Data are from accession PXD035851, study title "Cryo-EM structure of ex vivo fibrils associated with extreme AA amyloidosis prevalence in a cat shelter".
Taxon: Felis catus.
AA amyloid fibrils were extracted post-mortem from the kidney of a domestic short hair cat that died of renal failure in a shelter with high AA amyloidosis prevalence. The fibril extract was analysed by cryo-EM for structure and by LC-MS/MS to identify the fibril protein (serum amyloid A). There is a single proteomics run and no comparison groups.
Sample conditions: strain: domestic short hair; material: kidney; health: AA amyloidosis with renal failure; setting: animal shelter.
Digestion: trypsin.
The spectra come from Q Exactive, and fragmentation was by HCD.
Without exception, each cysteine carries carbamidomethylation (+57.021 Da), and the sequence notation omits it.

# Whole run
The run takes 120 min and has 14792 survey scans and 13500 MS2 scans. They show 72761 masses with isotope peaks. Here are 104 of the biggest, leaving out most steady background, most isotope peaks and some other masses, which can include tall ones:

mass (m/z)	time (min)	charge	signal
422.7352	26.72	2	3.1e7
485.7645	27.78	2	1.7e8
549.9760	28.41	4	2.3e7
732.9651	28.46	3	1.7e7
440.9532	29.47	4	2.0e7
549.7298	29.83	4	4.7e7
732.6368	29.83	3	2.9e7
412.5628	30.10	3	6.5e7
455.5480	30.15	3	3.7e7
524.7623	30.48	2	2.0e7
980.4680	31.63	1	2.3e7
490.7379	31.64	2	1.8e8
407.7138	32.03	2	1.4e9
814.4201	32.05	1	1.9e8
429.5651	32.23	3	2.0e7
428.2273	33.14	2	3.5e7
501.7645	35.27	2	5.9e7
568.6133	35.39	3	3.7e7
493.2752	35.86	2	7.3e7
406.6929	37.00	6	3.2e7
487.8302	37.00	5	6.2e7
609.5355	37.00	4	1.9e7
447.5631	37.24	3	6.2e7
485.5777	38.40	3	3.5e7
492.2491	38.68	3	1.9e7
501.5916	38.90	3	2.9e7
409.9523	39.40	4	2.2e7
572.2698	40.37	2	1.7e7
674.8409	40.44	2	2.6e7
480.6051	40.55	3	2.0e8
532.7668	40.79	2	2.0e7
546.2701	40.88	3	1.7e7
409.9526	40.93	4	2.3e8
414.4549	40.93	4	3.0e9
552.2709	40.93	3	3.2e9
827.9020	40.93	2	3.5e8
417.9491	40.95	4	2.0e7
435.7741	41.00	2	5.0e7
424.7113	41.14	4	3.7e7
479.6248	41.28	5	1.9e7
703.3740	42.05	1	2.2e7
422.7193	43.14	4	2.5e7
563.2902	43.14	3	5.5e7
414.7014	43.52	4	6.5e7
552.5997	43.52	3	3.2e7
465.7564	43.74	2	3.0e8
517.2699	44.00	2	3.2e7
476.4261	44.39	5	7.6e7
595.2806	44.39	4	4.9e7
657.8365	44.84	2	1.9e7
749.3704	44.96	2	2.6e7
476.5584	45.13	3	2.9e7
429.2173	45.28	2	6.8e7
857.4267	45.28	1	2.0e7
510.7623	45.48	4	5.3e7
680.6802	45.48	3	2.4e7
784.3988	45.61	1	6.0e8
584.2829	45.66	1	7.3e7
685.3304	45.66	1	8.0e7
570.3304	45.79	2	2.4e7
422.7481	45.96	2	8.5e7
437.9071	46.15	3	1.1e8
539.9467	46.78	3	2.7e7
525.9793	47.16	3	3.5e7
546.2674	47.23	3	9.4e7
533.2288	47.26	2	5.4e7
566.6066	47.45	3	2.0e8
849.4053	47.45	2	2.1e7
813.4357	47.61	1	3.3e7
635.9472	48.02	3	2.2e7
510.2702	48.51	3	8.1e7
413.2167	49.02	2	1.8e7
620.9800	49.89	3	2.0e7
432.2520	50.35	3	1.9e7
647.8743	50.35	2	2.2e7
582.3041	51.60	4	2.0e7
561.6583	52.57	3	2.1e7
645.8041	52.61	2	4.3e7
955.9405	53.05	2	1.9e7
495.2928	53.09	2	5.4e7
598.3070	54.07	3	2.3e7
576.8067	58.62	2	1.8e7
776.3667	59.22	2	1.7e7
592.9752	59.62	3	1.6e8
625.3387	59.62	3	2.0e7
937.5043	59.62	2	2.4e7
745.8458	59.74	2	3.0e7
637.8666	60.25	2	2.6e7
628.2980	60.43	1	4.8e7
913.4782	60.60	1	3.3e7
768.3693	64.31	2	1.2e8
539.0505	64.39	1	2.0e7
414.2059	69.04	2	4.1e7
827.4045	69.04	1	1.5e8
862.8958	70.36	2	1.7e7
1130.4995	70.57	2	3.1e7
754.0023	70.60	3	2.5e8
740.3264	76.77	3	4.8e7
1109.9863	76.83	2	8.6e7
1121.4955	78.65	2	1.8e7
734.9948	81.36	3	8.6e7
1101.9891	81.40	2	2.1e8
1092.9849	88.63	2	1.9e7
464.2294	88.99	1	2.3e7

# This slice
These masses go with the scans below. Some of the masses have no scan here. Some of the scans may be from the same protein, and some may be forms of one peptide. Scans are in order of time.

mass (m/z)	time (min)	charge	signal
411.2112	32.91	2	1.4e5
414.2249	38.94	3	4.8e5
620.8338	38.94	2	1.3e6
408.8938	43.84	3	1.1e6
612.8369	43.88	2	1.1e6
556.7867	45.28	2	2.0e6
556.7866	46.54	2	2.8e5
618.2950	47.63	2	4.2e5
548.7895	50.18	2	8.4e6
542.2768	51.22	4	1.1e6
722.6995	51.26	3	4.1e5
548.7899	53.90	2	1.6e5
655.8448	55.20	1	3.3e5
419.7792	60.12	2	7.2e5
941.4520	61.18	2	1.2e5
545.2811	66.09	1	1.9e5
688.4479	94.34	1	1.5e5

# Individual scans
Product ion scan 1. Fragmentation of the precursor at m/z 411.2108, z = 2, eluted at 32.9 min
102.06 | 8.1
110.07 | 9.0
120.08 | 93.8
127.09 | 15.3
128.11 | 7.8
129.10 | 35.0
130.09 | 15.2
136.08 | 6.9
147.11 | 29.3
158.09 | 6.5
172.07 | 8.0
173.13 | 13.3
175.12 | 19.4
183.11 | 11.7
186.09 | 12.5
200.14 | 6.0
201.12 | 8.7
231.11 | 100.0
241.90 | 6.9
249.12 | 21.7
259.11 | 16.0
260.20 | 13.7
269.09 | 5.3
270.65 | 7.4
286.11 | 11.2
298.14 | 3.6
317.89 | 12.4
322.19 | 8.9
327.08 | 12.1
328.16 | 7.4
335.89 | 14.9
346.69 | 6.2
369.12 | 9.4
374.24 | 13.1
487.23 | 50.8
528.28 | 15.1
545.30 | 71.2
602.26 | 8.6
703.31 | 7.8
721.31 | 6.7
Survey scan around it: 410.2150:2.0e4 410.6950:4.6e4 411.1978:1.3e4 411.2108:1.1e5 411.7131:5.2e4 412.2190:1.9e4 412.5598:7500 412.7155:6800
Labelled peaks: 120.08 is immonium F, 545.30 is y5, 129.10 is y1-H2O, 147.11 is y1, 249.12 is a2, 259.11 is b2-H2O, 130.09 is y1-NH3, 528.28 is y5-NH3, 260.20 is y2, 374.24 is y3, 286.11 is int GNN, 102.06 is a1, 172.07 is int GN, 346.69 is y6++
Putative peptide: EFGNNLK, 99%
Source protein: Apolipoprotein C-I (APOC1, P0DM82)

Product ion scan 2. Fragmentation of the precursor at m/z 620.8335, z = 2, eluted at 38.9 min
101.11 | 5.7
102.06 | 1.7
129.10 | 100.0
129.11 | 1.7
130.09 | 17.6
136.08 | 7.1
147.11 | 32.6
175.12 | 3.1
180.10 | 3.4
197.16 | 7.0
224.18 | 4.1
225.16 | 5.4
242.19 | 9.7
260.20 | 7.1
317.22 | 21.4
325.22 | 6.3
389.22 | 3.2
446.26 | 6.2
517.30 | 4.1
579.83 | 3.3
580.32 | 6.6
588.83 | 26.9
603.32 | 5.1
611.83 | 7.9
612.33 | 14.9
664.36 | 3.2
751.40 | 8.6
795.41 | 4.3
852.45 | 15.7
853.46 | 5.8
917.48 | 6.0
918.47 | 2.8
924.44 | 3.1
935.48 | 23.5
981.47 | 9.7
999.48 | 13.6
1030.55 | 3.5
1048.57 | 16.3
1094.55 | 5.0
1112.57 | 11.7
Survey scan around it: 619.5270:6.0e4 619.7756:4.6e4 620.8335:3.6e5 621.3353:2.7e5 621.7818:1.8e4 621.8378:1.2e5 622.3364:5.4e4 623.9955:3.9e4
Labelled peaks: 129.10 is y1-H2O, 147.11 is y1, 588.83 is precursor-CH4SO++, 935.48 is y9-CH4SO, 317.22 is y3, 130.09 is y1-NH3, 1048.57 is y10-CH4SO, 852.45 is y8, 612.33 is precursor-NH3++, 999.48 is y9, 1112.57 is y10, 981.47 is b9, 242.19 is b2, 751.40 is y7, 611.83 is precursor-H2O++, 260.20 is y2, 325.22 is b3-CH4SO, 446.26 is y4, 101.11 is a1, 225.16 is b2-NH3, 1094.55 is b10, 795.41 is b7, 224.18 is b2-H2O, 517.30 is y5, 1030.55 is b10-CH4SO, 664.36 is y6, 389.22 is b3, 924.44 is b8, 102.06 is immonium E
Putative peptide: KLM(ox)TSFAEGLK, 99%
Source protein: Apolipoprotein C-I (APOC1, P0DM82)

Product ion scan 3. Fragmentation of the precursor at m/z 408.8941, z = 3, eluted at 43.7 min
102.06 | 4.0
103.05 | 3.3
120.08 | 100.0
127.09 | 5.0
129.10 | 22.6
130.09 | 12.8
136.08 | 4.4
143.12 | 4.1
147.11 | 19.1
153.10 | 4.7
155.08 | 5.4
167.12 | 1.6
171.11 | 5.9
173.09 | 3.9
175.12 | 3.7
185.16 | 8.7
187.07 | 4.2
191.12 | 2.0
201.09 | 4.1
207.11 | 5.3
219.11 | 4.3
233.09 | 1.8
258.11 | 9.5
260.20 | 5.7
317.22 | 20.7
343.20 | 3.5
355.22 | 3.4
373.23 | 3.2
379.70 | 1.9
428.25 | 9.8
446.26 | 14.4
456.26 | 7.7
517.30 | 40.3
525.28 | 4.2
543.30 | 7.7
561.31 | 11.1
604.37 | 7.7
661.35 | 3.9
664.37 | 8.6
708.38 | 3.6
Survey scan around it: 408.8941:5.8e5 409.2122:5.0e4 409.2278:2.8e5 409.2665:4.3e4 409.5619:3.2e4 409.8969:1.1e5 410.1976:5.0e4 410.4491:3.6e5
Compared with scan 2, the neutral mass is about 15.99 Da lighter. Shared peaks include that scan's y1, y2, y3, y4, y5 and y6. Moved by the same mass: that scan's b3 to 373.23.
Labelled peaks: 120.08 is immonium F, 517.30 is y5, 129.10 is y1-H2O, 317.22 is y3, 147.11 is y1, 446.26 is y4, 130.09 is y1-NH3, 561.31 is b5, 428.25 is y4-H2O, 258.11 is int AEG, 664.37 is y6, 543.30 is b5-H2O, 456.26 is b4-H2O, 171.11 is int GL, 260.20 is y2, 219.11 is int FA, 187.07 is int EG, 201.09 is int AE, 143.12 is int GL-CO, 102.06 is immonium E, 173.09 is int AE-CO, 708.38 is b6, 355.22 is b3-H2O, 373.23 is b3, 191.12 is int FA-CO, 233.09 is int MT
Putative peptide: KLMTSFAEGLK, 99%
Source protein: Apolipoprotein C-I (APOC1, P0DM82)

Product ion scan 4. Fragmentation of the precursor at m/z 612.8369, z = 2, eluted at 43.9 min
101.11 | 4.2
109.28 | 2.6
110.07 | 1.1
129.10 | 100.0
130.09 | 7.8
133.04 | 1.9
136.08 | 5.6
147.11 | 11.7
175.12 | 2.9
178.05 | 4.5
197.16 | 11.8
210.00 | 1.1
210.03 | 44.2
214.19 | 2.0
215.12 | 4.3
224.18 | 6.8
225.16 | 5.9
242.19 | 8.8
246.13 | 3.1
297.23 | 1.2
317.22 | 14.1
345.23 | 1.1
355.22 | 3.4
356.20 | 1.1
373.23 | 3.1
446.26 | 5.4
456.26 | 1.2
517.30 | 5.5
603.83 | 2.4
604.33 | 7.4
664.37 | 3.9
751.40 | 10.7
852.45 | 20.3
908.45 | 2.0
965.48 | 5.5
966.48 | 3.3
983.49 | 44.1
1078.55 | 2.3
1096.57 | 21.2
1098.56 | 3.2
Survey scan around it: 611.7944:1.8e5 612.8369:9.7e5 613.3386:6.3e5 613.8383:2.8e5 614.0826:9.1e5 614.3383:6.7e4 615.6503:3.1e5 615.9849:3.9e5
Same neutral mass as scan 3, in a different charge state and at about the same time. Shared peaks include scan 3's b3, y1, y3, y4, y5 and y6.
Labelled peaks: 129.10 is y1-H2O, 983.49 is y9, 1096.57 is y10, 852.45 is y8, 317.22 is y3, 147.11 is y1, 751.40 is y7, 242.19 is b2, 130.09 is y1-NH3, 604.33 is precursor-NH3++, 224.18 is b2-H2O, 225.16 is b2-NH3, 517.30 is y5, 965.48 is b9, 446.26 is y4, 101.11 is a1, 664.37 is y6, 355.22 is b3-H2O, 373.23 is b3, 603.83 is precursor-H2O++, 1078.55 is b10, 908.45 is b8, 214.19 is a2, 456.26 is b4-H2O, 356.20 is b3-NH3, 345.23 is a3
Putative peptide: KLMTSFAEGLK, 99%
Source protein: Apolipoprotein C-I (APOC1, P0DM82)

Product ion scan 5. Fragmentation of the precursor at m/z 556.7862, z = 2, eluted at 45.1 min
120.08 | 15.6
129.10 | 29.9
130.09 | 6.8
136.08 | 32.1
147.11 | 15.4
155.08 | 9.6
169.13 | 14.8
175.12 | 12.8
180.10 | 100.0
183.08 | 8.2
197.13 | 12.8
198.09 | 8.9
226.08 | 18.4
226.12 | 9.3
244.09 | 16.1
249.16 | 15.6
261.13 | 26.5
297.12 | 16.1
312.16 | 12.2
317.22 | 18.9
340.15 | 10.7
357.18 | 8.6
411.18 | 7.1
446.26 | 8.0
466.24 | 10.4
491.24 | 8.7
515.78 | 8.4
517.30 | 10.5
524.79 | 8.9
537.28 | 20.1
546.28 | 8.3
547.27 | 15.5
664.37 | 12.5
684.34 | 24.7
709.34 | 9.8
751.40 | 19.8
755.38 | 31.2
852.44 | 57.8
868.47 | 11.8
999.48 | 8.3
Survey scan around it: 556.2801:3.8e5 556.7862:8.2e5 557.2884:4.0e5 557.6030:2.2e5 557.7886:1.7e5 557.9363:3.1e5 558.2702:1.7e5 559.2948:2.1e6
Compared with scan 2, this peptide measures about 128.09 Da lighter. Recurring here: that scan's y1, y3, y4, y5, y6, y7, y8 and y9. Moved by the same mass: that scan's b3 to 261.13 (b2 here).
Labelled peaks: 852.44 is y8, 129.10 is y1-H2O, 261.13 is b2, 751.40 is y7, 317.22 is y3, 120.08 is immonium F, 147.11 is y1, 197.13 is b2-CH4SO, 664.37 is y6, 517.30 is y5, 524.79 is precursor-CH4SO++, 491.24 is y9-H2O++, 999.48 is y9, 446.26 is y4, 130.09 is y1-NH3
Putative peptide: LM(ox)TSFAEGLK, 99%
Source protein: Apolipoprotein C-I (APOC1, P0DM82)

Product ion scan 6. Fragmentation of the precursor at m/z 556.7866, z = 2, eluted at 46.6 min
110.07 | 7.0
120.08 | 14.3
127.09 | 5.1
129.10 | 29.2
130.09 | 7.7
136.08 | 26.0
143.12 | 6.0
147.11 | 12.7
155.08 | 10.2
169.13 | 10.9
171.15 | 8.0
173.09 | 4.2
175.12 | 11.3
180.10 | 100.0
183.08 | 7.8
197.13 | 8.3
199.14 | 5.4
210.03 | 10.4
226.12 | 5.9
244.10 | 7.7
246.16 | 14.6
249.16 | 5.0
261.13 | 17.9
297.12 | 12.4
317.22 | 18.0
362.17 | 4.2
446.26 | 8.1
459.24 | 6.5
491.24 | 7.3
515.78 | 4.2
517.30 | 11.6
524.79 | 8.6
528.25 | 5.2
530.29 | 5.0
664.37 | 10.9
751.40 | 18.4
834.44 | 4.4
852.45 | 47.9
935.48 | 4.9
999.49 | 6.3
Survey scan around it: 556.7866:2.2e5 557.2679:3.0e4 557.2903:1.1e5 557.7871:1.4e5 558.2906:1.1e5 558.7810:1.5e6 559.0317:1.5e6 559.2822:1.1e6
The same precursor as scan 5, but 2 min later. Shared peaks include that scan's y1, y3, y4, y5, y6, y7, y8 and y9.
Labelled peaks: 852.45 is y8, 129.10 is y1-H2O, 751.40 is y7, 317.22 is y3, 261.13 is b2, 120.08 is immonium F, 147.11 is y1, 517.30 is y5, 664.37 is y6, 524.79 is precursor-CH4SO++, 197.13 is b2-CH4SO, 446.26 is y4, 130.09 is y1-NH3, 491.24 is y9-H2O++, 999.49 is y9, 935.48 is y9-CH4SO, 834.44 is y8-H2O, 362.17 is b3
Putative peptide: LM(ox)TSFAEGLK, 99%
Source protein: Apolipoprotein C-I (APOC1, P0DM82)

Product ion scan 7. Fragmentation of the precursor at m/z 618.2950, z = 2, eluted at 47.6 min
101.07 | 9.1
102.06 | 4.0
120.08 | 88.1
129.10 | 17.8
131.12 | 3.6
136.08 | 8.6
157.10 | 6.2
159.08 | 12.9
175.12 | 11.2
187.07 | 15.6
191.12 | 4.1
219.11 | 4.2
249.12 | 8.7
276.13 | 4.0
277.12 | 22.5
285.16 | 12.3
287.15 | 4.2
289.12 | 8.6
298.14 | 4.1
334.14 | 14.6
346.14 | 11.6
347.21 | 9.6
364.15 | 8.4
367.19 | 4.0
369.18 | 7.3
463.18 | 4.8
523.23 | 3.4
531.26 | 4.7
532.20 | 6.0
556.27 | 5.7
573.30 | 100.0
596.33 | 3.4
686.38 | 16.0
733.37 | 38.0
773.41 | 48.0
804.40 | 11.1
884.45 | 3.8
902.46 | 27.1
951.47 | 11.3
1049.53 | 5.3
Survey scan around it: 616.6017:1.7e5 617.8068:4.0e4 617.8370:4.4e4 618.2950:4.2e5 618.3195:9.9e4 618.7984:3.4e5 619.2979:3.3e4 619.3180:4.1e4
Labelled peaks: 573.30 is y5, 120.08 is immonium F, 773.41 is y7, 902.46 is y8, 277.12 is int FE, 686.38 is y6, 187.07 is b2, 334.14 is b3, 159.08 is a2, 346.14 is int FES-H2O, 175.12 is y1, 347.21 is y3, 249.12 is int FE-CO, 364.15 is int FES, 532.20 is b5-H2O, 556.27 is y5-NH3, 1049.53 is y9, 463.18 is b4, 287.15 is y5++, 219.11 is int AF, 298.14 is int PEA, 191.12 is int AF-CO, 102.06 is immonium E, 884.45 is y8-H2O
Putative peptide: DAFESIPEATR, 90%
Source protein: Apolipoprotein C-I (APOC1, P0DM82)

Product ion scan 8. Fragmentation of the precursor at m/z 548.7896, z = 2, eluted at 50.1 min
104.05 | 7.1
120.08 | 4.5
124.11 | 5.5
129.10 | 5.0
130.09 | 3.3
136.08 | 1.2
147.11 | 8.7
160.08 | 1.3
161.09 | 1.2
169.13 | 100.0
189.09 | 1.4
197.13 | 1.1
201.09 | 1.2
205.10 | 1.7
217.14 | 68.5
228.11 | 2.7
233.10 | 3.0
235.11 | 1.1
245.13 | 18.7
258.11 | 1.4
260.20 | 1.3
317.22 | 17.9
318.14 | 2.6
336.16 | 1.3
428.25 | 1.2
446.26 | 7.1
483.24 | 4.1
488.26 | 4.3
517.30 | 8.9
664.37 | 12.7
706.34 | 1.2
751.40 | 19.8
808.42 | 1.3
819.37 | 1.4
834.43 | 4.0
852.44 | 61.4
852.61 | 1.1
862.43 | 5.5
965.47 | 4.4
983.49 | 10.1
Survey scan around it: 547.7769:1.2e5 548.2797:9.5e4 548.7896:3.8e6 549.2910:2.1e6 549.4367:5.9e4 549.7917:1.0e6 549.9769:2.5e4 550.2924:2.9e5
Compared with scan 5, the neutral mass is about 15.99 Da lighter. Shared peaks include scan 5's y1, y3, y4, y5, y6, y7 and y8. Moved by the same mass: that scan's b2 to 245.13, y9 to 983.49.
Labelled peaks: 217.14 is a2, 852.44 is y8, 751.40 is y7, 245.13 is b2, 317.22 is y3, 664.37 is y6, 983.49 is y9, 517.30 is y5, 147.11 is y1, 104.05 is immonium M, 446.26 is y4, 129.10 is y1-H2O, 120.08 is immonium F, 965.47 is y9-H2O, 483.24 is y9-H2O++, 834.43 is y8-H2O, 130.09 is y1-NH3, 233.10 is int MT, 318.14 is int TSF-H2O, 205.10 is int MT-CO, 258.11 is int AEG, 189.09 is int TS, 819.37 is b8-H2O, 336.16 is int TSF, 260.20 is y2, 161.09 is int TS-CO, 428.25 is y4-H2O, 201.09 is int AE, 235.11 is int SF
Putative peptide: LMTSFAEGLK, 99%
Source protein: Apolipoprotein C-I (APOC1, P0DM82)

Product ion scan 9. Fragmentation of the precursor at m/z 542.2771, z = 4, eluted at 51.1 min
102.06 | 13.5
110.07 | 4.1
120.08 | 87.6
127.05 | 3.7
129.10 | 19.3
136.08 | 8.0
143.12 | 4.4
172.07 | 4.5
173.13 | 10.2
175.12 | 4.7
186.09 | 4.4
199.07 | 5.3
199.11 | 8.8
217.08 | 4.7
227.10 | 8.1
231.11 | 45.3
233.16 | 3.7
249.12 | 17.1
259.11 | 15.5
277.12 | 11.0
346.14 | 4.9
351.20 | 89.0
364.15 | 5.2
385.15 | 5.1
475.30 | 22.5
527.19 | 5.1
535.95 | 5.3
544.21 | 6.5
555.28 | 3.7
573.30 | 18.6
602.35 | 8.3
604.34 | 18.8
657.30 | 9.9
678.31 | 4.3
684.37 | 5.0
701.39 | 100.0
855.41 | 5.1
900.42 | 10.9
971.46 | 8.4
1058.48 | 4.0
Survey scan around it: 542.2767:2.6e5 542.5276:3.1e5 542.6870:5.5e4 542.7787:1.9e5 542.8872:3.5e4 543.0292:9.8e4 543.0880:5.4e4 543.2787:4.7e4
Labelled peaks: 701.39 is y6, 351.20 is y6++, 120.08 is immonium F, 475.30 is y4, 129.10 is y1-H2O, 604.34 is y5, 249.12 is a2, 259.11 is b2-H2O, 102.06 is a1, 277.12 is b2, 900.42 is b8-H2O, 657.30 is b6-H2O, 199.11 is int PE-CO, 971.46 is b9-H2O, 227.10 is int PE, 544.21 is b5-H2O, 199.07 is int ES-H2O, 364.15 is int FES, 684.37 is y6-NH3, 346.14 is int FES-H2O, 217.08 is int ES, 172.07 is int GN
Putative peptide: EFGNNLKDAFESIPEATRK, 60%
Source protein: Apolipoprotein C-I (APOC1, P0DM82), if the peptide is right

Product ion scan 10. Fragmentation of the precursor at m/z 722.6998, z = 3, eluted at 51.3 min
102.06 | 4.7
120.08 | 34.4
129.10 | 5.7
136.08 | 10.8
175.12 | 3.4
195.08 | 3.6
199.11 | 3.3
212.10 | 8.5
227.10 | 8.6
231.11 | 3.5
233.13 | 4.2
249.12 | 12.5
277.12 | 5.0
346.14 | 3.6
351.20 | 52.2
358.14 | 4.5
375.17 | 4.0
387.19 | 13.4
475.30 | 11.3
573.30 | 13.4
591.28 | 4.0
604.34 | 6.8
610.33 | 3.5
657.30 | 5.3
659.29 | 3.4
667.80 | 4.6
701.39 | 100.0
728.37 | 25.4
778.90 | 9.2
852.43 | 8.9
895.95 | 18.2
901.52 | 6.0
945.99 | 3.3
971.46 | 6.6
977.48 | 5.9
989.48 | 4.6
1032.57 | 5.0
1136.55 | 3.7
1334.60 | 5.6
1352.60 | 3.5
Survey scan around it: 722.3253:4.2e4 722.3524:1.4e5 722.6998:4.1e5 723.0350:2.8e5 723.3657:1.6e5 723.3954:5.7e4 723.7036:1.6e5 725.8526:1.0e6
Labelled peaks: 701.39 is y6, 351.20 is y6++, 120.08 is immonium F, 249.12 is a2, 475.30 is y4, 227.10 is int PE, 604.34 is y5, 971.46 is b9-H2O, 901.52 is y8, 129.10 is y1-H2O, 1334.60 is b12-H2O, 657.30 is b6-H2O, 277.12 is b2, 102.06 is a1, 667.80 is b12-H2O++, 989.48 is b9, 1136.55 is b10, 1352.60 is b12, 199.11 is int PE-CO
Putative peptide: EFGNNLKDAFESIPEATRK, 90%
Source protein: Apolipoprotein C-I (APOC1, P0DM82)

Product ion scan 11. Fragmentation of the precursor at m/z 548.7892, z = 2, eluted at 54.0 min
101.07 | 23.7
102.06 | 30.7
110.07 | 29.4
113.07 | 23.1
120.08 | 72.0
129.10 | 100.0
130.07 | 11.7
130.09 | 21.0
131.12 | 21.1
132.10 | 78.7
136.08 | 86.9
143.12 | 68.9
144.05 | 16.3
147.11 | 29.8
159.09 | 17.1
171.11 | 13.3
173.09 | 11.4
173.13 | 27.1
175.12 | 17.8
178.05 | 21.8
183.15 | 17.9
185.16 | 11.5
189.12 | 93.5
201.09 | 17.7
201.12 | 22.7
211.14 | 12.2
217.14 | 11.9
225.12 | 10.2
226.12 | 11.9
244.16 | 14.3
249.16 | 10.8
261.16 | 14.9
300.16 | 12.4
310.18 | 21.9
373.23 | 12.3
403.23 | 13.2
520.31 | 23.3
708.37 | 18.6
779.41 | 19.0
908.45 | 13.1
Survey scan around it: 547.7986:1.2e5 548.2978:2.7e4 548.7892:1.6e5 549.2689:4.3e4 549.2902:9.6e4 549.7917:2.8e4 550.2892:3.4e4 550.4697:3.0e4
Relative to scan 4, the neutral mass is about 128.10 Da lighter. The peaks in common include scan 4's b3 and b8. Shifted by that mass: that scan's y3 to 189.12 (y2 here).
Labelled peaks: 189.12 is y2, 132.10 is y1, 120.08 is immonium F, 102.06 is immonium E, 779.41 is b7, 708.37 is b6, 171.11 is y2-H2O, 908.45 is b8, 300.16 is y3-H2O, 373.23 is b3
Putative peptide: KLMTSFAEGL, 99%
Source protein: Apolipoprotein C-I (APOC1, P0DM82)

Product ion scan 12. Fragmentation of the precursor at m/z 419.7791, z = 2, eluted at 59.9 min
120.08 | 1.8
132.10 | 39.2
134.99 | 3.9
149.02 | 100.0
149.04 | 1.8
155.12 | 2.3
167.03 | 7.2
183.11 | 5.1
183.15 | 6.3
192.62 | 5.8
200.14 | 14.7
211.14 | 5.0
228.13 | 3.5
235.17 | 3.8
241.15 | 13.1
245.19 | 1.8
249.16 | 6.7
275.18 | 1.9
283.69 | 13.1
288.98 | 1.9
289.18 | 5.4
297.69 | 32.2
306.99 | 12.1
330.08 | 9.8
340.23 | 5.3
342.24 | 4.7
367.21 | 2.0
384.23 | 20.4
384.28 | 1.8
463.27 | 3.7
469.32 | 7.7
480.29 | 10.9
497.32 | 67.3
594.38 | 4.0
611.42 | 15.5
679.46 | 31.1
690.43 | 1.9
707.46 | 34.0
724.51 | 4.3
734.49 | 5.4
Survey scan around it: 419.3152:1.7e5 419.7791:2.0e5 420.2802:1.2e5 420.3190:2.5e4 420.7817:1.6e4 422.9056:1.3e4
Labelled peaks: 497.32 is b4, 132.10 is y1, 707.46 is b6, 297.69 is b5++, 679.46 is a6, 384.23 is b3, 611.42 is y5, 200.14 is a2, 480.29 is b4-NH3, 469.32 is a4, 249.16 is b4++, 183.15 is int LP-CO, 289.18 is b5-NH3++, 211.14 is int LP, 342.24 is y3, 724.51 is y6, 594.38 is b5, 228.13 is b2, 367.21 is b3-NH3, 690.43 is b6-NH3, 245.19 is y2
Putative peptide: NLRLPLL, 99%
Source protein: Apolipoprotein C-I (APOC1, P0DM82)

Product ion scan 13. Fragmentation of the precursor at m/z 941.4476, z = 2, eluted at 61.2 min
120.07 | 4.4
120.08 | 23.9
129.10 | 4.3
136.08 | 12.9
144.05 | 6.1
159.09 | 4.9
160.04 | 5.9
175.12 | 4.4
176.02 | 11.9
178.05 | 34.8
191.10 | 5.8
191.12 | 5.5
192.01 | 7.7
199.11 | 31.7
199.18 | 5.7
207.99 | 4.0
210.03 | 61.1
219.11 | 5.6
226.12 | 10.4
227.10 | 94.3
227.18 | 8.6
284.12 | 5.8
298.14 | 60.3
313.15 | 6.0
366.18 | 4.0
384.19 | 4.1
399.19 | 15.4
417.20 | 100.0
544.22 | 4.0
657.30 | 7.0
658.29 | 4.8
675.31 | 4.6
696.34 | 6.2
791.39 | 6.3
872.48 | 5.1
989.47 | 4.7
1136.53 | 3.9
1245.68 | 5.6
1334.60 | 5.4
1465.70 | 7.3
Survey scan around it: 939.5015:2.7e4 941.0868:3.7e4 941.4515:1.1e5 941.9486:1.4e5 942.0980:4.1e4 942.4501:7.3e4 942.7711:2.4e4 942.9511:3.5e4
Against scan 10, the neutral mass is about 284.20 Da lighter. Shared peaks include scan 10's b9 and b10. Moved by the same mass: scan 10's y4 to 191.10 (y2 here), y6 to 417.20 (y4 here).
Labelled peaks: 417.20 is y4, 298.14 is int PEA, 120.08 is immonium F, 399.19 is y4-H2O, 1465.70 is b13, 657.30 is b6-H2O, 191.10 is y2, 1334.60 is b12-H2O, 658.29 is b6-NH3, 989.47 is b9, 675.31 is b6, 120.07 is y1, 544.22 is b5-H2O, 1136.53 is b10
Putative peptide: EFGNNLKDAFESIPEAT, 90%
Source protein: Apolipoprotein C-I (APOC1, P0DM82)

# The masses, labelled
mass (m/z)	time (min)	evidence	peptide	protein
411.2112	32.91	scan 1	EFGNNLK	APOC1
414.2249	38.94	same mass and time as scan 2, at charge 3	KLM(ox)TSFAEGLK	APOC1
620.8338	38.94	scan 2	KLM(ox)TSFAEGLK	APOC1
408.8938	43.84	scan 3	KLMTSFAEGLK	APOC1
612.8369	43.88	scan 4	KLMTSFAEGLK	APOC1
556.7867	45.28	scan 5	LM(ox)TSFAEGLK	APOC1
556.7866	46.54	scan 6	LM(ox)TSFAEGLK	APOC1
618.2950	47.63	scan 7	DAFESIPEATR	APOC1
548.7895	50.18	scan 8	LMTSFAEGLK	APOC1
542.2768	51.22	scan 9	EFGNNLKDAFESIPEATRK (uncertain)	APOC1, if the peptide is right
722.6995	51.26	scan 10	EFGNNLKDAFESIPEATRK	APOC1
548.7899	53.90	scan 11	KLMTSFAEGL	APOC1
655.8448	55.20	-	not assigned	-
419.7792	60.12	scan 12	NLRLPLL	APOC1
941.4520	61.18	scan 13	EFGNNLKDAFESIPEAT	APOC1
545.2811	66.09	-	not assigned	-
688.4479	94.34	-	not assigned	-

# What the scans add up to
- Scans 1, 2, 3, 4, 5, 6, 7, 8, 10, 11, 12 and 13: 8 peptides of Apolipoprotein C-I (APOC1, P0DM82). These scans cover residues 43-78 of its 78 residues. Scan 9 may belong here too.